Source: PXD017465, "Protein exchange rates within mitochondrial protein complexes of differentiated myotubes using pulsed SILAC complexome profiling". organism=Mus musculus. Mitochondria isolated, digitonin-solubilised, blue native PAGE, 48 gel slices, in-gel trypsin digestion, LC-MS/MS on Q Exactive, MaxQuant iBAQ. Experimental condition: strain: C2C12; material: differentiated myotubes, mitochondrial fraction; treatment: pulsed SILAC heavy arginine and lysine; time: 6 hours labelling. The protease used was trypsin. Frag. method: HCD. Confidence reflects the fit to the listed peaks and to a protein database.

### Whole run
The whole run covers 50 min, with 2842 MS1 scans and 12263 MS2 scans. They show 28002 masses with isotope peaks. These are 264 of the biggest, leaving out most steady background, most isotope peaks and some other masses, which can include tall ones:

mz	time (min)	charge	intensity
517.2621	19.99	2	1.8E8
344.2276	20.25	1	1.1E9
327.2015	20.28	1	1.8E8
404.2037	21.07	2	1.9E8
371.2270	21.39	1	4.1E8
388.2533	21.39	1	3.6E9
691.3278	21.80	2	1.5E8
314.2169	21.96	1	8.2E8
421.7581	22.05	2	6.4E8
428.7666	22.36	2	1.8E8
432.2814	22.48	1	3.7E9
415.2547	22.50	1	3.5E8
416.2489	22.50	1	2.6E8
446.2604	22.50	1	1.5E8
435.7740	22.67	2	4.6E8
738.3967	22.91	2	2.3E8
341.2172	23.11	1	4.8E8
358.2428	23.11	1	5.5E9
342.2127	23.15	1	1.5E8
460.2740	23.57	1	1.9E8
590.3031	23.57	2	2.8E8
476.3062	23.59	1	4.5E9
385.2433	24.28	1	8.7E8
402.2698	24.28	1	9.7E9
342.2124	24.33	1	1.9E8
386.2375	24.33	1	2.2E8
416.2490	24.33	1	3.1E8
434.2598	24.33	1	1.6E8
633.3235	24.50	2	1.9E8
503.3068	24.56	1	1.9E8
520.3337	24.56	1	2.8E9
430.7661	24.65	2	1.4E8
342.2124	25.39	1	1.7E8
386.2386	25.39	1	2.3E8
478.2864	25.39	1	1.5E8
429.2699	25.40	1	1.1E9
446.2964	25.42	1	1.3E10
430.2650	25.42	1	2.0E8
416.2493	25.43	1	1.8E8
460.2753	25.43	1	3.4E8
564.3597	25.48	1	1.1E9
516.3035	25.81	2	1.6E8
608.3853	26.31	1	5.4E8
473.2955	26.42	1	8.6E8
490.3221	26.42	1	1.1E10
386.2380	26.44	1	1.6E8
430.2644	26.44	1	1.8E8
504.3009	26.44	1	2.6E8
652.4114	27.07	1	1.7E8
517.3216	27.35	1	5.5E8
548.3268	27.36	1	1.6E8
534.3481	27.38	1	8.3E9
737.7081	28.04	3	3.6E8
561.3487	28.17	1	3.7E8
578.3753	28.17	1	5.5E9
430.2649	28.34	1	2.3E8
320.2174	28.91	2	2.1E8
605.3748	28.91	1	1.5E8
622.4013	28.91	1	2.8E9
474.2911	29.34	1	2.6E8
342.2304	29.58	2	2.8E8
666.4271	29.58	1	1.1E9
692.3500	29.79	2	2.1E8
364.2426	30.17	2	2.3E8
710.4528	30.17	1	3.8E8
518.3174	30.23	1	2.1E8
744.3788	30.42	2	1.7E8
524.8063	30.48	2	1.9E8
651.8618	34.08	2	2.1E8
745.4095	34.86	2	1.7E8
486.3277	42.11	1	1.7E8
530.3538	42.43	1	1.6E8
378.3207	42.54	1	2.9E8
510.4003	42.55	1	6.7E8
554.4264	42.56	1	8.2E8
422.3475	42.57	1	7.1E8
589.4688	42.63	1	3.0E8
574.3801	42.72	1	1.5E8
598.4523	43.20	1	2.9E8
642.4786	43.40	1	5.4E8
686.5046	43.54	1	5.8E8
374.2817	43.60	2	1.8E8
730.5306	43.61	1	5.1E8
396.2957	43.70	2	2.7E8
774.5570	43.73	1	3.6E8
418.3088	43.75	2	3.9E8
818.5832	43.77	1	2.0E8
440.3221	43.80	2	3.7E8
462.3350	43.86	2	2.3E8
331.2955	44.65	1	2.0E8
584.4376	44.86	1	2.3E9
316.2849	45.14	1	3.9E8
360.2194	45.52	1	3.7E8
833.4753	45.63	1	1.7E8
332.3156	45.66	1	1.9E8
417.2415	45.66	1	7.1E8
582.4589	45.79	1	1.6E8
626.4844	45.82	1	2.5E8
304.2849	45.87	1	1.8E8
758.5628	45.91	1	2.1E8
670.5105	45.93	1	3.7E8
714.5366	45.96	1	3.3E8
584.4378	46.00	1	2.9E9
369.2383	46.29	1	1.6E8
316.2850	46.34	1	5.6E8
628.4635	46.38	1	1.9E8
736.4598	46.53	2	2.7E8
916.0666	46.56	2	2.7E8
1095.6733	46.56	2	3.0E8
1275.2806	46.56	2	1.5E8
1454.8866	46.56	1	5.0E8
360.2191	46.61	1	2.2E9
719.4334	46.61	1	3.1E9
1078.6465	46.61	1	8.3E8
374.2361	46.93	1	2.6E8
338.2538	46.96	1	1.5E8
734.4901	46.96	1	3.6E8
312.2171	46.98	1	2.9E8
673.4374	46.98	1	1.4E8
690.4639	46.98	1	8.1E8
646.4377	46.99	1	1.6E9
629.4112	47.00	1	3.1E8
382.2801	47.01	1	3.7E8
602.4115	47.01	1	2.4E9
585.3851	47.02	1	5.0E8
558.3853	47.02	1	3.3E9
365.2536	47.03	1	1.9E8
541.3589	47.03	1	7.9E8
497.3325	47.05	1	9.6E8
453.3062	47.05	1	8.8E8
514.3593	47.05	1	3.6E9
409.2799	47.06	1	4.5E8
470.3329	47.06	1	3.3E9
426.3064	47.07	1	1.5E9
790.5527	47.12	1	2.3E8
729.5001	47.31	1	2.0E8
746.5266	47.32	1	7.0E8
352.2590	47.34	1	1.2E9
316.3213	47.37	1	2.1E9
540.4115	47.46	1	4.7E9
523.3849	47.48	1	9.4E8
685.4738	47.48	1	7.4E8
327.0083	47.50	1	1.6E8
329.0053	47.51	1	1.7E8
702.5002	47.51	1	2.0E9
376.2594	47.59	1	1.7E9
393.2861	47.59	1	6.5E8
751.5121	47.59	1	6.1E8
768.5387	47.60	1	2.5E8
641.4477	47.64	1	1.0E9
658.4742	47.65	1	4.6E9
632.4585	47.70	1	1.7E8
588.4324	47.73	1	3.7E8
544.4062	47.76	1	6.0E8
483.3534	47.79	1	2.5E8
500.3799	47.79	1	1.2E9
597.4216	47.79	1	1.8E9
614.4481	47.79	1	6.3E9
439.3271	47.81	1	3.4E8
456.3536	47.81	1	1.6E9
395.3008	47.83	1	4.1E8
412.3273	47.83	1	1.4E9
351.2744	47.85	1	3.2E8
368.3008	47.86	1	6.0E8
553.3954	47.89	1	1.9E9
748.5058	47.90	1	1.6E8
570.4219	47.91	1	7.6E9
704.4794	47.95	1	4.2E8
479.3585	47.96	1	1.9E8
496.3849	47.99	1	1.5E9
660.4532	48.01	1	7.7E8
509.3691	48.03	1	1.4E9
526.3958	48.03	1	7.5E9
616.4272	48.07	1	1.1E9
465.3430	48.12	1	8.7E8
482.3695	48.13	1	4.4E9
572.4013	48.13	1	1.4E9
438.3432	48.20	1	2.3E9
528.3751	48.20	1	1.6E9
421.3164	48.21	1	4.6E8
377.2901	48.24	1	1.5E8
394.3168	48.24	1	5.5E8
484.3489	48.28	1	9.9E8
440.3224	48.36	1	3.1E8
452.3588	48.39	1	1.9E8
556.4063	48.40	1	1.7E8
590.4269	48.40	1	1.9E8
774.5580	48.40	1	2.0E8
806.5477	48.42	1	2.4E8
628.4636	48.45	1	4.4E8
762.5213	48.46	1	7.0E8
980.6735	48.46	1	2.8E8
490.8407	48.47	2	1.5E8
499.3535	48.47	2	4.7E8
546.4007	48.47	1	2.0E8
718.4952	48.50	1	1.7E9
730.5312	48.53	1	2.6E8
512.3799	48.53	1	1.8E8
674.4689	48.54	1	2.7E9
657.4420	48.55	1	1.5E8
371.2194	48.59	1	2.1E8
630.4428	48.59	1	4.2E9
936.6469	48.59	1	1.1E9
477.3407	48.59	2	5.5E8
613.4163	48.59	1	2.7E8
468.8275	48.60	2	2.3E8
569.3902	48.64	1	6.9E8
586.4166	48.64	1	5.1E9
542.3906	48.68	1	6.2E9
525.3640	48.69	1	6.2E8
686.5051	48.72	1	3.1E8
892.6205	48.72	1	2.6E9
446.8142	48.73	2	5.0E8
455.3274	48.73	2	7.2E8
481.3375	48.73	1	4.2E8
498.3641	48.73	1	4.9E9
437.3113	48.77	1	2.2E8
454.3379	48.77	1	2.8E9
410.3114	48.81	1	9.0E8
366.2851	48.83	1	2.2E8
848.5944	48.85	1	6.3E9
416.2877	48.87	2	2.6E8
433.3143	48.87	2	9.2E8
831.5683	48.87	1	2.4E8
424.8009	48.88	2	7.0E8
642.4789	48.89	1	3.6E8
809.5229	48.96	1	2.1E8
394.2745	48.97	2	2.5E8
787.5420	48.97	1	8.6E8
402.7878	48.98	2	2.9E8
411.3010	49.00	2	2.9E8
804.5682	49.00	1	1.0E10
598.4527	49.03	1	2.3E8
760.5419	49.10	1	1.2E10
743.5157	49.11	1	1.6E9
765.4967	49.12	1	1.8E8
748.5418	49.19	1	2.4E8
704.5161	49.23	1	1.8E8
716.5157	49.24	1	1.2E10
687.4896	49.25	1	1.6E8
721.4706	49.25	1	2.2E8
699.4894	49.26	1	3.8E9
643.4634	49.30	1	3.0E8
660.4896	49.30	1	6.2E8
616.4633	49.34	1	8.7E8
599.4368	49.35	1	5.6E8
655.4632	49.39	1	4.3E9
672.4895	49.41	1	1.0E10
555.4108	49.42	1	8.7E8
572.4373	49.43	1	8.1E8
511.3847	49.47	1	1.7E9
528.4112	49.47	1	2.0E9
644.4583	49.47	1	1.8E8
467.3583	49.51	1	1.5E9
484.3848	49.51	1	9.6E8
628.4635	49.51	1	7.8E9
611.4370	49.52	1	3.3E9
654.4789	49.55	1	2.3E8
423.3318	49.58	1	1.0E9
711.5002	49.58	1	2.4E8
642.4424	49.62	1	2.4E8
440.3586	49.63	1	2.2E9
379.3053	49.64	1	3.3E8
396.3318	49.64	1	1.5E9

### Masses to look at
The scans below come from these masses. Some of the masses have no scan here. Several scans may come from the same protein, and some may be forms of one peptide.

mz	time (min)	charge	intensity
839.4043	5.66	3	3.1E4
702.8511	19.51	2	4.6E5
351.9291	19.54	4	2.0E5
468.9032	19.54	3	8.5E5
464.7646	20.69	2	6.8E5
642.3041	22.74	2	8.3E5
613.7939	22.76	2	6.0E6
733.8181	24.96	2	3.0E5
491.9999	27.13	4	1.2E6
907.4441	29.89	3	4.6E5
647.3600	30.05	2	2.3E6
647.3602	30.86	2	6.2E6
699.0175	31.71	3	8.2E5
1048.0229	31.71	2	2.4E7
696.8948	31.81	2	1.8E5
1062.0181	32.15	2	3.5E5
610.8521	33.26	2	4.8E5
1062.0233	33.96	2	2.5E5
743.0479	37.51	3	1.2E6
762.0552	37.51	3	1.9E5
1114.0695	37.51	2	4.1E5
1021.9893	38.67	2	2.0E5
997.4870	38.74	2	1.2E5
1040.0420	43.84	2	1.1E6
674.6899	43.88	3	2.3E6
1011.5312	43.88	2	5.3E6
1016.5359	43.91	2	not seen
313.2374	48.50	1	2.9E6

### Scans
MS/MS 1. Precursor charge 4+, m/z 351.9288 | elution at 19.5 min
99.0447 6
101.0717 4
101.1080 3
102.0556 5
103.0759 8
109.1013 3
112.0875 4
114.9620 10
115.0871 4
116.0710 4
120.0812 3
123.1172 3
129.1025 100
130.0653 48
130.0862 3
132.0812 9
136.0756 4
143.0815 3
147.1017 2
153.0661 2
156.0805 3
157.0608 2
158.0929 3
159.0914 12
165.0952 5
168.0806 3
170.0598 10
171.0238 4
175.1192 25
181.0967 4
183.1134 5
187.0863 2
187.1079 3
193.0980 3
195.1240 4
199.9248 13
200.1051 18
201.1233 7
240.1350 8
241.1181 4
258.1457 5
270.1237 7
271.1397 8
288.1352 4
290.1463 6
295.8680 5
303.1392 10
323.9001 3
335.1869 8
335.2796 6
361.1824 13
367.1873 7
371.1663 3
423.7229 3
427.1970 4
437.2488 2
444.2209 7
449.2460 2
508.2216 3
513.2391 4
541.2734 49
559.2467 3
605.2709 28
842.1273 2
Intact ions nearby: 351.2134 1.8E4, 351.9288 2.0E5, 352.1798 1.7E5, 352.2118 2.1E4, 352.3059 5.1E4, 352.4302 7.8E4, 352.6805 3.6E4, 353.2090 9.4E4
Peptide call: KEWDLKPM(ox)ADR 0.99
Source protein: Delta-1-pyrroline-5-carboxylate dehydrogenase, mitochondrial (Aldh4a1, Q8CHT0)
Annotation:
y1: 175.12
y2: 290.15
y3: 361.18
y3^2: 181.10
y4: 508.22
y5: 605.27
y5^2: 303.14
y6^2: 367.19
y7^2: 423.72
b2: 258.15
b3: 444.22
b4: 559.25
b7^2: 449.25
y1-NH3: 158.09
y5-CH4SO: 541.27
y5-CH4SO^2: 271.14
y6-CH4SO^2: 335.19
b2-H2O: 240.14
b2-NH3: 241.12
b3-NH3: 427.20
a1: 101.11
imm E: 102.06
imm R-NH3: 112.09
imm W: 159.09

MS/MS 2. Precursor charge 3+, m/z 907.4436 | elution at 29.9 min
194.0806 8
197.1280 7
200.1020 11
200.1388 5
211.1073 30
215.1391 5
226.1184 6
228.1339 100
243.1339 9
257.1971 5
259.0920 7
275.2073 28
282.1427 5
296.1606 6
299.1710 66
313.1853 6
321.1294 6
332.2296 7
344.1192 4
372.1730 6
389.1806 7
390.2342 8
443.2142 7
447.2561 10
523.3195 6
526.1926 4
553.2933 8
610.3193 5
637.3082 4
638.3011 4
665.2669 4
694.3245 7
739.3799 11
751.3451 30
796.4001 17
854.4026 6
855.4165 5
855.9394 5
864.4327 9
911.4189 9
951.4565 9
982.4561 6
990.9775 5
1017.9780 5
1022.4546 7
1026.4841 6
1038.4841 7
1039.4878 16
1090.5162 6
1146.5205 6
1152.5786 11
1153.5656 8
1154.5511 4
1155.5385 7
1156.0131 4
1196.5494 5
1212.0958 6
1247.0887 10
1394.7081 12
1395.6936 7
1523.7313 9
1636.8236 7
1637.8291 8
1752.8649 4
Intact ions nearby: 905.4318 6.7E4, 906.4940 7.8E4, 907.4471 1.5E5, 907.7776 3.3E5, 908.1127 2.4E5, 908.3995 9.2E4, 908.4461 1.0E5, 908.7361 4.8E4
Peptide call: VQALEEANNDLENKIQDWYD(cam)KK 0.65; or VQALEEANNDLENKIQD(cam)WYDKK 0.05
Source protein: Keratin, type I cytoskeletal 9 (KRT9, P35527, Homo sapiens) (or a close relative), a common contaminant, if the peptide is right
Annotation, taking the likeliest candidate:
y2: 275.21
y3: 447.26
y4: 610.32
y5: 796.40
y6: 911.42
y7: 1039.49
y8: 1152.58
y10: 1394.71
y11: 1523.73
y12: 1636.82
y17^2: 1090.52
y20^2: 1247.09
b2: 228.13
b3: 299.17
b8: 855.42
y2-H2O: 257.20
y7-NH3: 1022.45
y18-NH3^2: 1146.52
b2-NH3: 211.11
b3-NH3: 282.14
b9-H2O: 951.46
a2: 200.14
QA internal: 200.10
LE-CO internal: 215.14
LE internal: 243.13
EE internal: 259.09
QAL internal: 313.19
NND internal: 344.12
LEE internal: 372.17
ALEE internal: 443.21
y12 M+1: 1637.83

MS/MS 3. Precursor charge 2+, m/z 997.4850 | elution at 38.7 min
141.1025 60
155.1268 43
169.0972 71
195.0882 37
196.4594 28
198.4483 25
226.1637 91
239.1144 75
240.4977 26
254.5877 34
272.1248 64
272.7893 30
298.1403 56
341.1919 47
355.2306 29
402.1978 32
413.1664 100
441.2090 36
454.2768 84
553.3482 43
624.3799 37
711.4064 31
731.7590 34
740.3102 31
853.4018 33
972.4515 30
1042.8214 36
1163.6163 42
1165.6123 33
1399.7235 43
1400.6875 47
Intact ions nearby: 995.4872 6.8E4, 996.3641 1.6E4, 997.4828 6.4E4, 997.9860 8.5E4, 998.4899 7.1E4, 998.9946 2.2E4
Peptide call: VGDPAEDFGTFFSAVIDAK(+8) 0.99
Source protein: Delta-1-pyrroline-5-carboxylate dehydrogenase, mitochondrial (Aldh4a1, Q8CHT0)
Annotation:
y1: 155.13
y2: 226.16
y3: 341.19
y4: 454.28
y5: 553.35
y6: 624.38
y7: 711.41
y11: 1163.62
b3: 272.12
y16-NH3^2: 853.40
PAE internal: 298.14
DPAE internal: 413.17

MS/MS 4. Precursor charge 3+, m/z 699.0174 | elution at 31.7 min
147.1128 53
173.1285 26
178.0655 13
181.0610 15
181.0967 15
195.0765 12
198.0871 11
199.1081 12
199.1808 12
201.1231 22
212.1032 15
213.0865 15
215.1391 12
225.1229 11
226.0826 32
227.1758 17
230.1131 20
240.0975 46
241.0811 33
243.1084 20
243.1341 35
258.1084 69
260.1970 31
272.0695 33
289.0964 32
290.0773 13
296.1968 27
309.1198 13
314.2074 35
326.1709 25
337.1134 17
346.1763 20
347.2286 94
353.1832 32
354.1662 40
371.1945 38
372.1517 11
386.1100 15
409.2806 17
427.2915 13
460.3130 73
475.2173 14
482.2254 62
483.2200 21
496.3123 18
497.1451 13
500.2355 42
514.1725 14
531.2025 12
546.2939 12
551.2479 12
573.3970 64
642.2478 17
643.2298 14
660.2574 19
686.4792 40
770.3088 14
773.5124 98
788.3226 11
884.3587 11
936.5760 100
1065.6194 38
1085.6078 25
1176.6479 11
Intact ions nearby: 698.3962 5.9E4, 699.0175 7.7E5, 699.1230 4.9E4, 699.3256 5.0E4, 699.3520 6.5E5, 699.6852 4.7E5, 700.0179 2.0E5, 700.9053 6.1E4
Peptide call: QEIEC(cam)QNQEYSLLLSIK 0.99
Source protein: Keratin, type I cytoskeletal 9 (KRT9, P35527, Homo sapiens) (or a close relative), a common contaminant
Annotation:
y1: 147.11
y2: 260.20
y3: 347.23
y4: 460.31
y5: 573.40
y6: 686.48
y7: 773.51
y8: 936.58
y9: 1065.62
b2: 258.11
b3: 371.19
b4: 500.24
b6: 788.32
y10-NH3: 1176.65
b2-H2O: 240.10
b2-NH3: 241.08
b3-H2O: 353.18
b3-NH3: 354.17
b4-H2O: 482.23
b6-H2O: 770.31
b7-H2O: 884.36
a2: 230.11
SL-CO internal: 173.13
LL-CO internal: 199.18
SL internal: 201.12
EI-CO internal: 215.14
EI-H2O internal: 225.12
LL internal: 227.18
QN internal: 243.11
EI internal: 243.13
C(cam)Q internal: 289.10
SLL-H2O internal: 296.20
SLL internal: 314.21
NQE internal: 372.15
SLLL internal: 427.29

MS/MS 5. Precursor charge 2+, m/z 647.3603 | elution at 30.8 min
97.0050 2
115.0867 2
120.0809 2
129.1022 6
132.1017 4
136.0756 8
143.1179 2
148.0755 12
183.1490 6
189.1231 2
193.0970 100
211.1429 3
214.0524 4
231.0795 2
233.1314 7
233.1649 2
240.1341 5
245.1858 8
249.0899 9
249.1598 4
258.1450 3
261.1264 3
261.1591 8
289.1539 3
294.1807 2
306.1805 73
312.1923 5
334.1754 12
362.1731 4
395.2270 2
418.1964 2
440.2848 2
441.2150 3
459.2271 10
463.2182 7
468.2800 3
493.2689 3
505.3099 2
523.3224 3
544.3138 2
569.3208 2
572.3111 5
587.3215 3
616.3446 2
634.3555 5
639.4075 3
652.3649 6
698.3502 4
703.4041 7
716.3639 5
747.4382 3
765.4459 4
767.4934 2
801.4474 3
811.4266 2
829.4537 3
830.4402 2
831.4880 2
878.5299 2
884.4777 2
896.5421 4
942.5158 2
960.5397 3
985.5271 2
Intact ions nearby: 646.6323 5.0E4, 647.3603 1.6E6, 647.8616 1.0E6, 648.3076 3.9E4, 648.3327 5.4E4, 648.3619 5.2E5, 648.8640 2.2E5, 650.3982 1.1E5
Peptide call: (cam)-YLEKPITM(ox)LL 0.70
Source protein: Dihydrolipoyllysine-residue acetyltransferase component of pyruvate dehydrogenase complex, mitochondrial (Dlat, Q8BMF4), if the peptide is right
Annotation:
y1: 132.10
y2: 245.19
y4: 493.27
y6: 703.40
y8: 960.54
b2: 334.18
b3: 463.22
b6: 801.45
y6-CH4SO: 639.41
y8-CH4SO: 896.54
b7-H2O: 884.48
b8-CH4SO: 985.53
a1: 193.10
a2: 306.18
PI-CO internal: 183.15
PI internal: 211.14
TM(ox)-H2O internal: 231.08
M(ox)L-CO internal: 233.13
EK-H2O internal: 240.13
TM(ox) internal: 249.09
EK internal: 258.15
M(ox)L internal: 261.13
PIT-H2O internal: 294.18
PIT internal: 312.19
ITM(ox) internal: 362.17
KPIT internal: 440.28
PITM(ox) internal: 459.23
LEKP internal: 468.28
PITM(ox)L internal: 572.31
imm Y: 136.08

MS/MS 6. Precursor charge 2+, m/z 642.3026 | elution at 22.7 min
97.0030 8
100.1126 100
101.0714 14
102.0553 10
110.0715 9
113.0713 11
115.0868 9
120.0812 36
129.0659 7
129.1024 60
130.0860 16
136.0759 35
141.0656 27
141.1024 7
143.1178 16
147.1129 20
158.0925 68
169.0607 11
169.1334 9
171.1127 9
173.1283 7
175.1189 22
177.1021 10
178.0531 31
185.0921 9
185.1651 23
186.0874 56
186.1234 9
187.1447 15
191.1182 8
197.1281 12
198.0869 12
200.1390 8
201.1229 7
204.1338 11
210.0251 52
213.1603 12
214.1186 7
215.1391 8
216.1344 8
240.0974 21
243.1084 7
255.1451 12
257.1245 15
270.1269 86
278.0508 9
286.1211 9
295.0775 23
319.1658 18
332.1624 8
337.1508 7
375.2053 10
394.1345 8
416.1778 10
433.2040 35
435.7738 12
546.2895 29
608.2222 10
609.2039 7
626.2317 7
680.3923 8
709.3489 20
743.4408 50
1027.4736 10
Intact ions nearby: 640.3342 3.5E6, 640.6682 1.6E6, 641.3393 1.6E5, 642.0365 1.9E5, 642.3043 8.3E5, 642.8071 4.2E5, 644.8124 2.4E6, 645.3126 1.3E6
Peptide call: NAAGNFYIND(cam)K 0.75
Source protein: Delta-1-pyrroline-5-carboxylate dehydrogenase, mitochondrial (Aldh4a1, Q8CHT0), if the peptide is right
Annotation:
y1: 147.11
y3: 433.20
y4: 546.29
y5: 709.35
b2: 186.09
b3: 257.12
y1-H2O: 129.10
y1-NH3: 130.09
y3-NH3: 416.18
b2-NH3: 169.06
b3-NH3: 240.10
a2: 158.09
AGN internal: 243.11
imm F: 120.08
imm Y: 136.08

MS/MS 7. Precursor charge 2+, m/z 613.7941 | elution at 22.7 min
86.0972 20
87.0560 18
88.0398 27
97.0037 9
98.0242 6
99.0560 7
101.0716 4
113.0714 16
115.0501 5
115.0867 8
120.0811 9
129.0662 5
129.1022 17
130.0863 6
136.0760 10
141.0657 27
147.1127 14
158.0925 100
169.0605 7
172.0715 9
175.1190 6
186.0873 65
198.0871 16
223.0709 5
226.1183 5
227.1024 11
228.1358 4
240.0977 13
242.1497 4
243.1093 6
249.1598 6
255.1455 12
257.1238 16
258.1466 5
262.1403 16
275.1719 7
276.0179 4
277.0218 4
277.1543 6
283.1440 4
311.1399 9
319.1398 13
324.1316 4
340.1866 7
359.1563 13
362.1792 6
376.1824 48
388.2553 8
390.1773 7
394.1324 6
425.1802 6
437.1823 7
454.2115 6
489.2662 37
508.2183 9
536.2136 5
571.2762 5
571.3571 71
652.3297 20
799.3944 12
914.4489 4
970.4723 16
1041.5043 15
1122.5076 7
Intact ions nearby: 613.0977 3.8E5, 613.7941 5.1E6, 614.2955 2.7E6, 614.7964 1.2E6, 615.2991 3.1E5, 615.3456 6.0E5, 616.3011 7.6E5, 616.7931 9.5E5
Peptide call: NAAGNFYINDK 0.99
Source protein: Delta-1-pyrroline-5-carboxylate dehydrogenase, mitochondrial (Aldh4a1, Q8CHT0)
Annotation:
y1: 147.11
y2: 262.14
y3: 376.18
y4: 489.27
y5: 652.33
y6: 799.39
y9: 1041.50
b2: 186.09
b3: 257.12
y1-H2O: 129.10
y1-NH3: 130.09
y3-NH3: 359.16
b2-NH3: 169.06
b3-NH3: 240.10
a1: 87.06
a2: 158.09
AG-CO internal: 101.07
AG internal: 129.07
GN internal: 172.07
IN internal: 228.14
AGN internal: 243.11
YI-CO internal: 249.16
YI internal: 277.15
FY-CO internal: 283.14
FY internal: 311.14
GNF internal: 319.14
AGNF internal: 390.18
NFY internal: 425.18
imm L/I: 86.10
imm D: 88.04
imm F: 120.08
imm Y: 136.08

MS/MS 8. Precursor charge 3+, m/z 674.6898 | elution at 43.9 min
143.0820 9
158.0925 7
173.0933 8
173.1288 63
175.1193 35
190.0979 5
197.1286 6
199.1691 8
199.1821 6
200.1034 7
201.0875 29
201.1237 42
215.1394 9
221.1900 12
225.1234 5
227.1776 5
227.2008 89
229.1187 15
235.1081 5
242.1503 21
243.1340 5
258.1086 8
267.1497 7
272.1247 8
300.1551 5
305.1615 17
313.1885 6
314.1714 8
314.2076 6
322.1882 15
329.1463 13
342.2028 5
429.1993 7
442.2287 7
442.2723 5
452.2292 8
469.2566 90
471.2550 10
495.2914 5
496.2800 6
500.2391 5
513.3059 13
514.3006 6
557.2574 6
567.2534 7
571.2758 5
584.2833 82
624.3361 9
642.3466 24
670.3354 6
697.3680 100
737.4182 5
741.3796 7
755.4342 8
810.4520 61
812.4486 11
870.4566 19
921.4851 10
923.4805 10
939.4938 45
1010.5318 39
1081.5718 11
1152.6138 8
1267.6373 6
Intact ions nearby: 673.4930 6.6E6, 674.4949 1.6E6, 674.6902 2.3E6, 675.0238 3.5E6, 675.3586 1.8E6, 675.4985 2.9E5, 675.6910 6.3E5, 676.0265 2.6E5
Peptide call: TVIQAEIDAAAELIDFFR 0.99
Source protein: Delta-1-pyrroline-5-carboxylate dehydrogenase, mitochondrial (Aldh4a1, Q8CHT0)
Annotation:
y1: 175.12
y2: 322.19
y3: 469.26
y4: 584.28
y5: 697.37
y6: 810.45
y7: 939.49
y8: 1010.53
y9: 1081.57
y10: 1152.61
y11: 1267.64
b2: 201.12
b3: 314.21
b5: 513.31
b6: 642.35
b7: 755.43
b8: 870.46
y1-NH3: 158.09
y2-NH3: 305.16
y3-NH3: 452.23
y4-NH3: 567.25
y7-H2O: 921.49
b5-H2O: 495.29
b5-NH3: 496.28
b6-H2O: 624.34
b7-H2O: 737.42
b9-H2O: 923.48
a2: 173.13
AA internal: 143.08
AE-CO internal: 173.09
LI-CO internal: 199.18
QA internal: 200.10
AE internal: 201.09
EI-CO internal: 215.14
EI-H2O internal: 225.12
LI internal: 227.18
ID internal: 229.12
IQ internal: 242.15
EI internal: 243.13
DAA internal: 258.11
AAE internal: 272.12
IDA internal: 300.16
IQA internal: 313.19
AEI internal: 314.17
QAE internal: 329.15
LID internal: 342.20
AEID internal: 429.20
IQAE internal: 442.23

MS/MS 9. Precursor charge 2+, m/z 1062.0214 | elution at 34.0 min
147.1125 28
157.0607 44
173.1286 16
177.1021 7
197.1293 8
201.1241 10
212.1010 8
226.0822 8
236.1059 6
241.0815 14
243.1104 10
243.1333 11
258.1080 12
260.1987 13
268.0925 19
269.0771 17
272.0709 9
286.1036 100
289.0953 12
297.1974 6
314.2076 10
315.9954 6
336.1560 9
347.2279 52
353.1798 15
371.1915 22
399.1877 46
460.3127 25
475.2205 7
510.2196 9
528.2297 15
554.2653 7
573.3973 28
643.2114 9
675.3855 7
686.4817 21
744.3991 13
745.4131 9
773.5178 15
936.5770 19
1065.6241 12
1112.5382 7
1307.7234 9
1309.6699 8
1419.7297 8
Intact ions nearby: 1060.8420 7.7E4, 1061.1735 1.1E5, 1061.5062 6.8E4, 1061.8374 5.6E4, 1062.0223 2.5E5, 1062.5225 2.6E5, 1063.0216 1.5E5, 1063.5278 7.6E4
Compared with scan 4, this peptide measures about 28.00 Da heavier. The peaks in common include scan 4's y2, y3, y4, y5, y6, y7, y8 and y9. Shifted by that mass: scan 4's b2 to 286.10, b3 to 399.19, b4 to 528.23.
Peptide call: (fo)-QEIEC(cam)QNQEYSLLLSIK 0.90
Source protein: Keratin, type I cytoskeletal 9 (KRT9, P35527, Homo sapiens) (or a close relative), a common contaminant
Annotation:
y1: 147.11
y2: 260.20
y3: 347.23
y4: 460.31
y5: 573.40
y6: 686.48
y7: 773.52
y8: 936.58
y9: 1065.62
y11: 1307.72
b1: 157.06
b2: 286.10
b3: 399.19
b4: 528.23
b2-H2O: 268.09
b2-NH3: 269.08
b4-H2O: 510.22
a2: 258.11
a3: 371.19
SL-CO internal: 173.13
SL internal: 201.12
QN internal: 243.11
EI internal: 243.13
C(cam)Q internal: 289.10
SLL internal: 314.21

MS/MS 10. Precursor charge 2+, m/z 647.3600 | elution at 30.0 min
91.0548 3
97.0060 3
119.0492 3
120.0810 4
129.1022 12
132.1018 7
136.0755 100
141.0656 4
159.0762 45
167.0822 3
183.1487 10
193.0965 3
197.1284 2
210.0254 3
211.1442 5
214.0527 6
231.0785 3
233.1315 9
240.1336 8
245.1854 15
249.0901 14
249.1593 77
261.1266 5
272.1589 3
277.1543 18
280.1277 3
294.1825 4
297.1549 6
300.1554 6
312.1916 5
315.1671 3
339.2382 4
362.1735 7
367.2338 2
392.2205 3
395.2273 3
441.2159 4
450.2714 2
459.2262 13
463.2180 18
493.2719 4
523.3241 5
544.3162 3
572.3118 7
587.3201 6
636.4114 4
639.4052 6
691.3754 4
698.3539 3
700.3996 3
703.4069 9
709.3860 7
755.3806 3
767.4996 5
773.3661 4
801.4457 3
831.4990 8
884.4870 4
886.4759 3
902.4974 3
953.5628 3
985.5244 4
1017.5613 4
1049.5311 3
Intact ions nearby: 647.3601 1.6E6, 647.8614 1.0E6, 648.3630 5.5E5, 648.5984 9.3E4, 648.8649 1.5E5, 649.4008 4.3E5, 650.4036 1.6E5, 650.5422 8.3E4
Peptide call: YLE(cam)KPITM(ox)LL 0.90
Source protein: Dihydrolipoyllysine-residue acetyltransferase component of pyruvate dehydrogenase complex, mitochondrial (Dlat, Q8BMF4)
Annotation:
y1: 132.10
y2: 245.19
y3: 392.22
y4: 493.27
y6: 703.41
y7: 831.50
y8: 1017.56
b2: 277.15
b3: 463.22
b6: 801.45
b7: 902.50
b8: 1049.53
y6-CH4SO: 639.41
y7-CH4SO: 767.50
y8-CH4SO: 953.56
b7-H2O: 884.49
a2: 249.16
PI-CO internal: 183.15
PI internal: 211.14
TM(ox)-H2O internal: 231.08
M(ox)L-CO internal: 233.13
TM(ox) internal: 249.09
M(ox)L internal: 261.13
LE(cam)-CO internal: 272.16
PIT-H2O internal: 294.18
E(cam)K-H2O internal: 297.15
LE(cam) internal: 300.16
PIT internal: 312.19
E(cam)K internal: 315.17
KPI internal: 339.24
ITM(ox) internal: 362.17
PITM(ox) internal: 459.23
PITM(ox)L internal: 572.31
imm Y: 136.08

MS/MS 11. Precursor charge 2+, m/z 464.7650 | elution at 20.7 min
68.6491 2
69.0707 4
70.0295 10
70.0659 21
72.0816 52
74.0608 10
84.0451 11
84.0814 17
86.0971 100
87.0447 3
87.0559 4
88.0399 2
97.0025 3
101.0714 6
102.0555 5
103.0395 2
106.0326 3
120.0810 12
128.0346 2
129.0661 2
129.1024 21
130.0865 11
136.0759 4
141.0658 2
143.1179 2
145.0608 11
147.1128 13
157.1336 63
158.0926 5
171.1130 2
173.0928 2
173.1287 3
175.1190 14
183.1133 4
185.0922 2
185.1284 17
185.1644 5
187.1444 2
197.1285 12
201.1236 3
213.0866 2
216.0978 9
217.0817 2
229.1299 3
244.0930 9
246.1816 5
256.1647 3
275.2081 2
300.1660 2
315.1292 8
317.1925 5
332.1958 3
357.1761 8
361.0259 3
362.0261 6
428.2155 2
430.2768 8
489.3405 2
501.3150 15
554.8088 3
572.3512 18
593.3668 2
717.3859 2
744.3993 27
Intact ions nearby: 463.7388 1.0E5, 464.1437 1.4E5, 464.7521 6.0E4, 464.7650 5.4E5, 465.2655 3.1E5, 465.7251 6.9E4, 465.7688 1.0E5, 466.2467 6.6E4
Peptide call: AID(cam)AALAAR 0.90
Source protein: Delta-1-pyrroline-5-carboxylate dehydrogenase, mitochondrial (Aldh4a1, Q8CHT0)
Annotation:
y1: 175.12
y3: 317.19
y4: 430.28
y5: 501.32
y6: 572.35
y7: 744.40
b2: 185.13
b3: 357.18
b4: 428.22
y1-NH3: 158.09
y2-NH3: 229.13
y3-NH3: 300.17
a2: 157.13
D(cam)A-CO internal: 216.10
D(cam)A internal: 244.09
AAL internal: 256.16
D(cam)AA internal: 315.13
imm L/I: 86.10

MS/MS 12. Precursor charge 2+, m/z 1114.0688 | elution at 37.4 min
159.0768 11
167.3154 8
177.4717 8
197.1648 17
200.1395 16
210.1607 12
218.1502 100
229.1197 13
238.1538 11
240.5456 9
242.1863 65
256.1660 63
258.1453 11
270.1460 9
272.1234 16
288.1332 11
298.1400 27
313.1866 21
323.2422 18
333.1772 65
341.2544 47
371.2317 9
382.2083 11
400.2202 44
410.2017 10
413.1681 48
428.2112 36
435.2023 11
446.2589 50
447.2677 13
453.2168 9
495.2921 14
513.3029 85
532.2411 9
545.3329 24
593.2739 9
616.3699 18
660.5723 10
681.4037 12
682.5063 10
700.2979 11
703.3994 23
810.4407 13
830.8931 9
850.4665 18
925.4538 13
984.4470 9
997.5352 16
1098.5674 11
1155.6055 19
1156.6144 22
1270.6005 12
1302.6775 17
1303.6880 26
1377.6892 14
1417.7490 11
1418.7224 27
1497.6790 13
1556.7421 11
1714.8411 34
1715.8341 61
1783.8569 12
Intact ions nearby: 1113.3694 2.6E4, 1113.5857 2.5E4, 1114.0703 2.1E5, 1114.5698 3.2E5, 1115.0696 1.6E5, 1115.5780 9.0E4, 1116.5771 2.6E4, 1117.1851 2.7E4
Peptide call: IKVGDPAEDFGTFFSAVIDAK 0.99
Source protein: Delta-1-pyrroline-5-carboxylate dehydrogenase, mitochondrial (Aldh4a1, Q8CHT0)
Annotation:
y2: 218.15
y3: 333.18
y4: 446.26
y5: 545.33
y6: 616.37
y7: 703.40
y8: 850.47
y9: 997.54
y10: 1098.57
y11: 1155.61
y12: 1302.68
y16: 1714.84
b2: 242.19
b3: 341.25
b5: 513.30
b7: 681.40
b8: 810.44
b9: 925.45
b13: 1377.69
y2-H2O: 200.14
b3-H2O: 323.24
b5-H2O: 495.29
GT internal: 159.08
ID internal: 229.12
SAV internal: 258.15
VGD internal: 272.12
PAE internal: 298.14
SAVI internal: 371.23
KVGD internal: 400.22
DPAE internal: 413.17
FGTF internal: 453.22
y11 M+1: 1156.61
y12 M+1: 1303.69
y16 M+1: 1715.83

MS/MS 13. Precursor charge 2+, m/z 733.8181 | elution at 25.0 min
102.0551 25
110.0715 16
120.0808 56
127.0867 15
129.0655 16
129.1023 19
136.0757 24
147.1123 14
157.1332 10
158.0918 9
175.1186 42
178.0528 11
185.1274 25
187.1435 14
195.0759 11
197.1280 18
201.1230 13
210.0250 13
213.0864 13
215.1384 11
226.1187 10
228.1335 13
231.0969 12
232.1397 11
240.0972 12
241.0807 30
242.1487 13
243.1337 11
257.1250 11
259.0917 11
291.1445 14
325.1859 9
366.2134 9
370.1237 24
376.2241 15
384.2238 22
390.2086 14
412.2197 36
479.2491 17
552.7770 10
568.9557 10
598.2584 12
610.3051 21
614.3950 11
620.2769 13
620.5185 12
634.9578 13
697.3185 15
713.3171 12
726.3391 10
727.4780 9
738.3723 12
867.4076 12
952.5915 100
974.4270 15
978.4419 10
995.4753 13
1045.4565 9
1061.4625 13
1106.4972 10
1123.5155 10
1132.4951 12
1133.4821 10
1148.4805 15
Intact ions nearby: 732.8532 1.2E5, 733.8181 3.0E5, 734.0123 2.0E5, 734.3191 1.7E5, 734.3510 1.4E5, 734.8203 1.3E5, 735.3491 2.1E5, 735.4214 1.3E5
Peptide call: GGGYSSGGFSGGSFSR 0.70
Source protein: Keratin, type I cytoskeletal 10 (Krt10, P02535) (or a close relative), a common contaminant, if the peptide is right
Annotation:
y1: 175.12
y6: 610.31
y7: 697.32
y11: 1045.46
y12: 1132.50
y1-NH3: 158.09
imm F: 120.08
imm Y: 136.08

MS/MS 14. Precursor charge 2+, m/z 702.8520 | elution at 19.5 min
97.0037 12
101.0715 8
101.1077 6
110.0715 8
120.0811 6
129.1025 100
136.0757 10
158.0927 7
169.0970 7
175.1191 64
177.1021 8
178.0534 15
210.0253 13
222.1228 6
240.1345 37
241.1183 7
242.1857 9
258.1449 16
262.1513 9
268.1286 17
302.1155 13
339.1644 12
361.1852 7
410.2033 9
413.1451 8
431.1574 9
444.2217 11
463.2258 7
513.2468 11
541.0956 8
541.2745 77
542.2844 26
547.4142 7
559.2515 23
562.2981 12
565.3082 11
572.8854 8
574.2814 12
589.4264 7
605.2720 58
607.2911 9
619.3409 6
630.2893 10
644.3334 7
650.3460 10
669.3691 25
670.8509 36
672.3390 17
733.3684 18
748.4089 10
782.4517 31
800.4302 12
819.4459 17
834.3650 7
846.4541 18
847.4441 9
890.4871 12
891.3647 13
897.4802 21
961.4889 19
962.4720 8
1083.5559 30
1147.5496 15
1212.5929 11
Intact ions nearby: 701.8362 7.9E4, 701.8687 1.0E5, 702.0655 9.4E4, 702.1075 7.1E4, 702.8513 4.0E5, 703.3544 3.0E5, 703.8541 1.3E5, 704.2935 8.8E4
Same neutral mass as scan 1, at another charge and at about the same time. Shared peaks include scan 1's b2, b3, b4, y1, y3 and y5.
Peptide call: KEWDLKPM(ox)ADR 0.99
Source protein: Delta-1-pyrroline-5-carboxylate dehydrogenase, mitochondrial (Aldh4a1, Q8CHT0)
Annotation:
y1: 175.12
y3: 361.19
y5: 605.27
y6: 733.37
y7: 846.45
y8: 961.49
y9: 1147.55
y9^2: 574.28
b2: 258.14
b3: 444.22
b4: 559.25
b5: 672.34
b6: 800.43
b7: 897.48
y1-NH3: 158.09
y5-CH4SO: 541.27
y6-CH4SO: 669.37
y7-CH4SO: 782.45
y9-CH4SO: 1083.56
y9-CH4SO^2: 542.28
y10-NH3^2: 630.29
b2-H2O: 240.13
b2-NH3: 241.12
b10-H2O: 1212.59
b10-NH3^2: 607.29
a1: 101.11
precursor-CH4SO^2: 670.85
EWD-H2O internal: 413.15
EWD internal: 431.16

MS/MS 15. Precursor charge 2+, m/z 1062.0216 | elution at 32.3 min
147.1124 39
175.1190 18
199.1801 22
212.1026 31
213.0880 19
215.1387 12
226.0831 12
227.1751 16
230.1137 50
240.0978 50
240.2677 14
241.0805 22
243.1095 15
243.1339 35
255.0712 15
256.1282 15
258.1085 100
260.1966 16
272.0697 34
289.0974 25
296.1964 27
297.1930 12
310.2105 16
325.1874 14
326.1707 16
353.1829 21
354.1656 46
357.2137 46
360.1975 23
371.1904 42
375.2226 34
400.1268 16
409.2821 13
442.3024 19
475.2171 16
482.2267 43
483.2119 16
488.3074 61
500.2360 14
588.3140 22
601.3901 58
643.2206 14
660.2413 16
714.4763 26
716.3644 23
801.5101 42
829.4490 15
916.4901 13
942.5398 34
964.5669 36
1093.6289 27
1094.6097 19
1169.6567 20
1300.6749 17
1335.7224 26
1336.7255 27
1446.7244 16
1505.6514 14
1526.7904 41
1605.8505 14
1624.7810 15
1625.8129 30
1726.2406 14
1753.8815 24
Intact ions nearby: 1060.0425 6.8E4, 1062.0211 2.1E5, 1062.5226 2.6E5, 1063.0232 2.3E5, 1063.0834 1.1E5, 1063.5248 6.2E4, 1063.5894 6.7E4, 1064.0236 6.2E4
Relative to scan 4, this peptide measures about 28.00 Da heavier. The peaks in common include scan 4's b2, b3, b4, y1 and y2. Moved by the same mass: that scan's y3 to 375.22, y4 to 488.31, y5 to 601.39, y6 to 714.48, y7 to 801.51.
Peptide call: QEIEC(cam)QNQEYSLLLS(fo)IK 0.90
Source protein: Keratin, type I cytoskeletal 9 (KRT9, P35527, Homo sapiens) (or a close relative), a common contaminant
Annotation:
y1: 147.11
y2: 260.20
y3: 375.22
y4: 488.31
y5: 601.39
y6: 714.48
y7: 801.51
y8: 964.57
y9: 1093.63
y11: 1335.72
b2: 258.11
b3: 371.19
b4: 500.24
y3-H2O: 357.21
y12-NH3: 1446.72
b2-H2O: 240.10
b2-NH3: 241.08
b3-H2O: 353.18
b3-NH3: 354.17
b4-H2O: 482.23
b4-NH3: 483.21
a2: 230.11
LL-CO internal: 199.18
EI-CO internal: 215.14
LL internal: 227.18
QN internal: 243.11
EI internal: 243.13
C(cam)Q internal: 289.10
y11 M+1: 1336.73

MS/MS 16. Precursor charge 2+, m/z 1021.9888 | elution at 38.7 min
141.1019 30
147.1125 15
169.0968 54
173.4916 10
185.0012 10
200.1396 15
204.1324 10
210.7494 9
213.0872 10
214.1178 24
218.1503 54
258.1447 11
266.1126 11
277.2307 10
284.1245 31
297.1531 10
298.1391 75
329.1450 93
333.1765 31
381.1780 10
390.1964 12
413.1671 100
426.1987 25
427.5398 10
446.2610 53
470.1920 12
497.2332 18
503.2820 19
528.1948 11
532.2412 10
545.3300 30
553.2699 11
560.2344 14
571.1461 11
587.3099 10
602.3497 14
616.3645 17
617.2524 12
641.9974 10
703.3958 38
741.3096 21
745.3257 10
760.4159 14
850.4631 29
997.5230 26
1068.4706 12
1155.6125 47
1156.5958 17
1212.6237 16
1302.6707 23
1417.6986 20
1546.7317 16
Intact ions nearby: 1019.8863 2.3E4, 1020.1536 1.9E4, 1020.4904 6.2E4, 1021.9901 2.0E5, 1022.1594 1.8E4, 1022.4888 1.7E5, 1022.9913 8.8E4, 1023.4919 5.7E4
Against scan 12, this peptide measures about 184.16 Da lighter. Shared peaks include that scan's y4, y5, y6, y7, y8, y9, y11 and y12. Moved by the same mass: that scan's b5 to 329.15 (b3 here), b7 to 497.23 (b5 here), b9 to 741.31 (b7 here).
Peptide call: (cam)-VGDPAEDFGTFFSAVIDAK 0.70
Source protein: Delta-1-pyrroline-5-carboxylate dehydrogenase, mitochondrial (Aldh4a1, Q8CHT0), if the peptide is right
Annotation:
y1: 147.11
y2: 218.15
y3: 333.18
y4: 446.26
y5: 545.33
y6: 616.36
y7: 703.40
y8: 850.46
y9: 997.52
y11: 1155.61
y12: 1302.67
y13: 1417.70
y14: 1546.73
b2: 214.12
b3: 329.15
b4: 426.20
b5: 497.23
b7: 741.31
y2-H2O: 200.14
PA-CO internal: 141.10
PA internal: 169.10
DP internal: 213.09
SAV internal: 258.14
DPA internal: 284.12
PAE internal: 298.14
DPAE internal: 413.17
PAEDF internal: 560.23
PAEDFG internal: 617.25

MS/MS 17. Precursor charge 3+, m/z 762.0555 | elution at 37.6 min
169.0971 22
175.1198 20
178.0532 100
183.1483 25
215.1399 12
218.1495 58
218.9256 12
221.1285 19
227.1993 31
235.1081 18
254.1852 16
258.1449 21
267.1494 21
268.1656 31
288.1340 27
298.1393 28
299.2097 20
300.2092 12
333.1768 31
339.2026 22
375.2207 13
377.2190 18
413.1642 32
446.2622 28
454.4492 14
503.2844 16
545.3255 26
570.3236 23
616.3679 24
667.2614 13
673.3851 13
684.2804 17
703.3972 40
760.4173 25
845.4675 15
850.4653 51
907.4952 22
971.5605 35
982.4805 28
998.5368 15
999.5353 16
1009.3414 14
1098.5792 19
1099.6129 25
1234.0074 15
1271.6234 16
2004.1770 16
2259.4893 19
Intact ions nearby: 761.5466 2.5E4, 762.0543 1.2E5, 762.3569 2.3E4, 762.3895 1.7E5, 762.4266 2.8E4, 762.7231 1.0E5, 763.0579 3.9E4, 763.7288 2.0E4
Peptide call: (cam)-IKVGDPAEDFGTFFSAVIDAK 0.40; or IK(cam)VGDPAEDFGTFFSAVIDAK 0.25
Source protein: Delta-1-pyrroline-5-carboxylate dehydrogenase, mitochondrial (Aldh4a1, Q8CHT0), if the peptide is right
Annotation, taking the likeliest candidate:
y2: 218.15
y3: 333.18
y4: 446.26
y5: 545.33
y6: 616.37
y7: 703.40
y8: 850.47
y10: 1098.58
b2: 299.21
b5: 570.32
b9: 982.48
SAV internal: 258.14
PAE internal: 298.14
DPAE internal: 413.16

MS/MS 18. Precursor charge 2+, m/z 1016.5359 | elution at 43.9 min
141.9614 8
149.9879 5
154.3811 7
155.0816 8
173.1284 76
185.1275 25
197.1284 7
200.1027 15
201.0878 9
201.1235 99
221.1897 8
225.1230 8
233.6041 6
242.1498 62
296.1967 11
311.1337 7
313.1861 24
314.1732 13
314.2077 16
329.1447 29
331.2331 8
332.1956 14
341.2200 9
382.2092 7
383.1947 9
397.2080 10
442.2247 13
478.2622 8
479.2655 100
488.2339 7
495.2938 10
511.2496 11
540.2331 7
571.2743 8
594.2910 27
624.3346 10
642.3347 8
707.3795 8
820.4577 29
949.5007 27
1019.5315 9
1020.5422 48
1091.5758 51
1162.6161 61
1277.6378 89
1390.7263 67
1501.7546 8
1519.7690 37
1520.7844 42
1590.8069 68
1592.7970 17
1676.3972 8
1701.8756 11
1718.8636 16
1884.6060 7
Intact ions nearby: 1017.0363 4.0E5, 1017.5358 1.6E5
Against scan 8, this peptide measures about 10.01 Da heavier. Shared peaks include that scan's b2 and b3. Moved by the same mass: scan 8's y1 to 185.13, y2 to 332.20, y3 to 479.27, y4 to 594.29, y5 to 707.38.
Peptide call: TVIQAEIDAAAELIDFFR(+10) 0.99
Source protein: Delta-1-pyrroline-5-carboxylate dehydrogenase, mitochondrial (Aldh4a1, Q8CHT0)
Annotation:
y1: 185.13
y2: 332.20
y3: 479.27
y4: 594.29
y5: 707.38
y6: 820.46
y7: 949.50
y8: 1020.54
y9: 1091.58
y10: 1162.62
y11: 1277.64
y12: 1390.73
y13: 1519.77
y14: 1590.81
y15: 1718.86
b2: 201.12
b3: 314.21
y13-H2O: 1501.75
b3-H2O: 296.20
b5-H2O: 495.29
b6-H2O: 624.33
a2: 173.13
QA internal: 200.10
AE internal: 201.09
IQ internal: 242.15
QAE-H2O internal: 311.13
IQA internal: 313.19
AEI internal: 314.17
QAE internal: 329.14
VIQ internal: 341.22
y13 M+1: 1520.78

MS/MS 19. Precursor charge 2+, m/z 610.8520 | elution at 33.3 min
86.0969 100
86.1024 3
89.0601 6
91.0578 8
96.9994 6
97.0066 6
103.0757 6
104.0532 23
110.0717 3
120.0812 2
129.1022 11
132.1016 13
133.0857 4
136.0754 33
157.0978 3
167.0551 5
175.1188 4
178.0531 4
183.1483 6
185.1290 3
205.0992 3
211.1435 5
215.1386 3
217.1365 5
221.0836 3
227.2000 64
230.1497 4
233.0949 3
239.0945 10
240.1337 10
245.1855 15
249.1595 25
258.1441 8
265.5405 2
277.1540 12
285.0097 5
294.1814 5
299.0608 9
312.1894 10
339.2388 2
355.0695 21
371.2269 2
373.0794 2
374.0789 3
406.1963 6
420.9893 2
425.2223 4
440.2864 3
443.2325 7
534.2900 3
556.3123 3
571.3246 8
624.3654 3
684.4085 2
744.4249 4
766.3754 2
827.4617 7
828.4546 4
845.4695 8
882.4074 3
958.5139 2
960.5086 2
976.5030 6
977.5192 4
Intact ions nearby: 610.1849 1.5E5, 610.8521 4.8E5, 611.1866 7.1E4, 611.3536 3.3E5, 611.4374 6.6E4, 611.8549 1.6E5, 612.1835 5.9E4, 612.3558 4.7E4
Against scan 10, the neutral mass is about 73.02 Da lighter. Shared peaks include scan 10's b2, y1 and y2.
Peptide call: YLEKPITMLL 0.99
Source protein: Dihydrolipoyllysine-residue acetyltransferase component of pyruvate dehydrogenase complex, mitochondrial (Dlat, Q8BMF4)
Annotation:
y1: 132.10
y2: 245.19
b2: 277.15
b3: 406.20
b4: 534.29
b6: 744.42
b7: 845.47
b7-H2O: 827.46
b7-NH3: 828.45
a2: 249.16
PI-CO internal: 183.15
TM-CO internal: 205.10
PI internal: 211.14
IT internal: 215.14
EK-CO internal: 230.15
TM internal: 233.09
EK-H2O internal: 240.13
EK internal: 258.14
PIT-H2O internal: 294.18
PIT internal: 312.19
KPI internal: 339.24
LEK internal: 371.23
KPIT internal: 440.29
PITM internal: 443.23
PITML internal: 556.31
imm L/I: 86.10
imm M: 104.05
imm Y: 136.08

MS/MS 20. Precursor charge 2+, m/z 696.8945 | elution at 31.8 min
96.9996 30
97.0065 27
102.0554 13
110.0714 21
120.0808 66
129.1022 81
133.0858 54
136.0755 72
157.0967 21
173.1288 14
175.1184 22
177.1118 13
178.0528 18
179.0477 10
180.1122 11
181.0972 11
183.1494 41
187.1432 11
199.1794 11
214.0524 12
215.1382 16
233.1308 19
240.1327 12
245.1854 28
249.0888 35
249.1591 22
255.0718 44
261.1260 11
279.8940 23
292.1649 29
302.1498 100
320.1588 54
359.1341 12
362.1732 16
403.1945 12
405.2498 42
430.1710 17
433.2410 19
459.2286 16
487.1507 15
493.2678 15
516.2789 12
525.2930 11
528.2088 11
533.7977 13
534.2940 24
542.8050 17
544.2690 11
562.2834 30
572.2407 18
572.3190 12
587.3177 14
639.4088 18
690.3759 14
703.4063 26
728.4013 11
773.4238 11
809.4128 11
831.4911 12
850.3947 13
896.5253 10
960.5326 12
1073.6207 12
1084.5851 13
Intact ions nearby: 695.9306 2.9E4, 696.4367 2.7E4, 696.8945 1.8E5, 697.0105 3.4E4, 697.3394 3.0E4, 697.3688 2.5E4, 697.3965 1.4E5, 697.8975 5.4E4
Against scan 10, this peptide measures about 99.07 Da heavier. Recurring here: scan 10's y2, y4, y6 and y7. Shifted by that mass: that scan's b3 to 562.28 (b4 here).
Peptide call: (fo)-KYLEKPITM(ox)LL 0.85
Source protein: Dihydrolipoyllysine-residue acetyltransferase component of pyruvate dehydrogenase complex, mitochondrial (Dlat, Q8BMF4)
Annotation:
y2: 245.19
y4: 493.27
y6: 703.41
y7: 831.49
y8: 960.53
y9: 1073.62
b1: 157.10
b2: 320.16
b3: 433.24
b4: 562.28
b5: 690.38
b2-H2O: 302.15
b4-H2O: 544.27
a1: 129.10
a2: 292.16
a3: 405.25
ITM(ox) internal: 362.17
imm E: 102.06
imm Y: 136.08

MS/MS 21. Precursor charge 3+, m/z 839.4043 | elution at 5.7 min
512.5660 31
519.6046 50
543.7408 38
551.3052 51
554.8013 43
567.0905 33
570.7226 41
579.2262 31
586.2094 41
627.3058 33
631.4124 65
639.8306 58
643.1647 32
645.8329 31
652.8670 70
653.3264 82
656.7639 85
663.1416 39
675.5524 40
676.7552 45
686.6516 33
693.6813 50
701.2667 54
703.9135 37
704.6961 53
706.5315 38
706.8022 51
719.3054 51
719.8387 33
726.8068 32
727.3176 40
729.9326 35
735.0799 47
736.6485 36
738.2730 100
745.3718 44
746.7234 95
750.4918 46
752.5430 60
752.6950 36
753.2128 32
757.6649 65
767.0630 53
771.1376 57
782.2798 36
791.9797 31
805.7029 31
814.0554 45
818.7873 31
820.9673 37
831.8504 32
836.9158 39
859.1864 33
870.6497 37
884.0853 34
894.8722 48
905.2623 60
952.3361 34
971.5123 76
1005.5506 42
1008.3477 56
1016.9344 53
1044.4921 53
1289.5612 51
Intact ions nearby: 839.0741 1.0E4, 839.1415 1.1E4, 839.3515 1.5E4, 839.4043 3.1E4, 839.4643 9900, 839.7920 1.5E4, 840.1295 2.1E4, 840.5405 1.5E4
Peptide call: no peptide assigned

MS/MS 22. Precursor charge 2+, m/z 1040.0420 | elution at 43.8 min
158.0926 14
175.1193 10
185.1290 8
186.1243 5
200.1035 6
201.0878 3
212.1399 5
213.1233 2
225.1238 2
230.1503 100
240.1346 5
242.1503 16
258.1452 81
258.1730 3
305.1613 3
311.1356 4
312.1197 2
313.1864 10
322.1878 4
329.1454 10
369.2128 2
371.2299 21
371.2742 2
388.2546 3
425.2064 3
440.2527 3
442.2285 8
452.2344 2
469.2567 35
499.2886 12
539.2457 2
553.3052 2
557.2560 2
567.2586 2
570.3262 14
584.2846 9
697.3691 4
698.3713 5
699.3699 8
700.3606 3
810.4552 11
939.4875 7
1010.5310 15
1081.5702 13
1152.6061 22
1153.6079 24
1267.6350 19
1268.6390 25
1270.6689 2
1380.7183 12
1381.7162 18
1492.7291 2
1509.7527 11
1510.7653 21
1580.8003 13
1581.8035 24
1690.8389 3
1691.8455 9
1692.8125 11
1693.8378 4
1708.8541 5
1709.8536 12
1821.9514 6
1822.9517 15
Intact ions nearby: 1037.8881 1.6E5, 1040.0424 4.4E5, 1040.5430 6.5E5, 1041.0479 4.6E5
Compared with scan 8, the neutral mass is about 57.02 Da heavier. The peaks in common include that scan's y4, y5, y6, y7, y8, y9, y10 and y11. Shifted by that mass: that scan's b2 to 258.15, b3 to 371.23, b5 to 570.33, b6 to 699.37.
Peptide call: (cam)-TVIQAEIDAAAELIDFFR 0.70
Source protein: Delta-1-pyrroline-5-carboxylate dehydrogenase, mitochondrial (Aldh4a1, Q8CHT0), if the peptide is right
Annotation:
y1: 175.12
y2: 322.19
y3: 469.26
y4: 584.28
y5: 697.37
y6: 810.46
y7: 939.49
y8: 1010.53
y9: 1081.57
y10: 1152.61
y11: 1267.64
y12: 1380.72
y13: 1509.75
y14: 1580.80
y15: 1708.85
y16: 1821.95
b2: 258.15
b3: 371.23
b4: 499.29
b5: 570.33
b6: 699.37
y1-NH3: 158.09
y2-NH3: 305.16
y3-NH3: 452.23
y4-NH3: 567.26
y13-NH3: 1492.73
y15-H2O: 1690.84
y15-NH3: 1691.85
b2-H2O: 240.13
b5-NH3: 553.31
a2: 230.15
QA internal: 200.10
AE internal: 201.09
IQ internal: 242.15
QAE-H2O internal: 311.14
IQA internal: 313.19
QAE internal: 329.15
IQAE internal: 442.23
y10 M+1: 1153.61
y11 M+1: 1268.64
y12 M+1: 1381.72
y13 M+1: 1510.77
y14 M+1: 1581.80

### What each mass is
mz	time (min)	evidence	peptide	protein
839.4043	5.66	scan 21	not assigned	-
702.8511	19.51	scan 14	KEWDLKPM(ox)ADR	Aldh4a1
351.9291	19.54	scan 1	KEWDLKPM(ox)ADR	Aldh4a1
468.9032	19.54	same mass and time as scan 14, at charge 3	KEWDLKPM(ox)ADR	Aldh4a1
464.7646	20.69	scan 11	AID(cam)AALAAR	Aldh4a1
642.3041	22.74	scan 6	NAAGNFYIND(cam)K (uncertain)	Aldh4a1, if the peptide is right
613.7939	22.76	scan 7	NAAGNFYINDK	Aldh4a1
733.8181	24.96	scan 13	GGGYSSGGFSGGSFSR (uncertain)	Krt10 (or a close relative), a contaminant, if the peptide is right
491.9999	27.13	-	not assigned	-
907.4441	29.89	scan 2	VQALEEANNDLENKIQDWYD(cam)KK (uncertain)	KRT9 of Homo sapiens (or a close relative), a contaminant, if the peptide is right
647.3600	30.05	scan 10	YLE(cam)KPITM(ox)LL	Dlat
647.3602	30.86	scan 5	(cam)-YLEKPITM(ox)LL (uncertain)	Dlat, if the peptide is right
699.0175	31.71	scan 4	QEIEC(cam)QNQEYSLLLSIK	KRT9 of Homo sapiens (or a close relative), a contaminant
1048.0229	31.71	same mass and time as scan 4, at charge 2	QEIEC(cam)QNQEYSLLLSIK	KRT9 of Homo sapiens (or a close relative), a contaminant
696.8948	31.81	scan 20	(fo)-KYLEKPITM(ox)LL	Dlat
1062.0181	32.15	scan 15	QEIEC(cam)QNQEYSLLLS(fo)IK	KRT9 of Homo sapiens (or a close relative), a contaminant
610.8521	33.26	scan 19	YLEKPITMLL	Dlat
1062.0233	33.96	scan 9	(fo)-QEIEC(cam)QNQEYSLLLSIK	KRT9 of Homo sapiens (or a close relative), a contaminant
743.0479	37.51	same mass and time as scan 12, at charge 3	IKVGDPAEDFGTFFSAVIDAK	Aldh4a1
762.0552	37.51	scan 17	(cam)-IKVGDPAEDFGTFFSAVIDAK (only a guess)	Aldh4a1, if the peptide is right
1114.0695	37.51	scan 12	IKVGDPAEDFGTFFSAVIDAK	Aldh4a1
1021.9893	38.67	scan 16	(cam)-VGDPAEDFGTFFSAVIDAK (uncertain)	Aldh4a1, if the peptide is right
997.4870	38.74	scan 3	VGDPAEDFGTFFSAVIDAK(+8)	Aldh4a1
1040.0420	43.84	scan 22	(cam)-TVIQAEIDAAAELIDFFR (uncertain)	Aldh4a1, if the peptide is right
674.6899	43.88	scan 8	TVIQAEIDAAAELIDFFR	Aldh4a1
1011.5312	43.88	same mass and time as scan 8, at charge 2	TVIQAEIDAAAELIDFFR	Aldh4a1
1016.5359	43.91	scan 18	TVIQAEIDAAAELIDFFR(+10)	Aldh4a1
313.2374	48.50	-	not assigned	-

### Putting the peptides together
- Scans 1, 3, 7, 8, 11, 12, 14 and 18: 6 peptides of Delta-1-pyrroline-5-carboxylate dehydrogenase, mitochondrial (Aldh4a1, Q8CHT0). These scans cover residues 104-123, 153-170, 374-394 and 498-508 of its 562 residues. Scans 6, 16, 17 and 22 may belong here too.
- Scans 10, 19 and 20: 2 peptides of Dihydrolipoyllysine-residue acetyltransferase component of pyruvate dehydrogenase complex, mitochondrial (Dlat, Q8BMF4). These scans cover residues 632-642 of its 642 residues. Scan 5 may belong here too.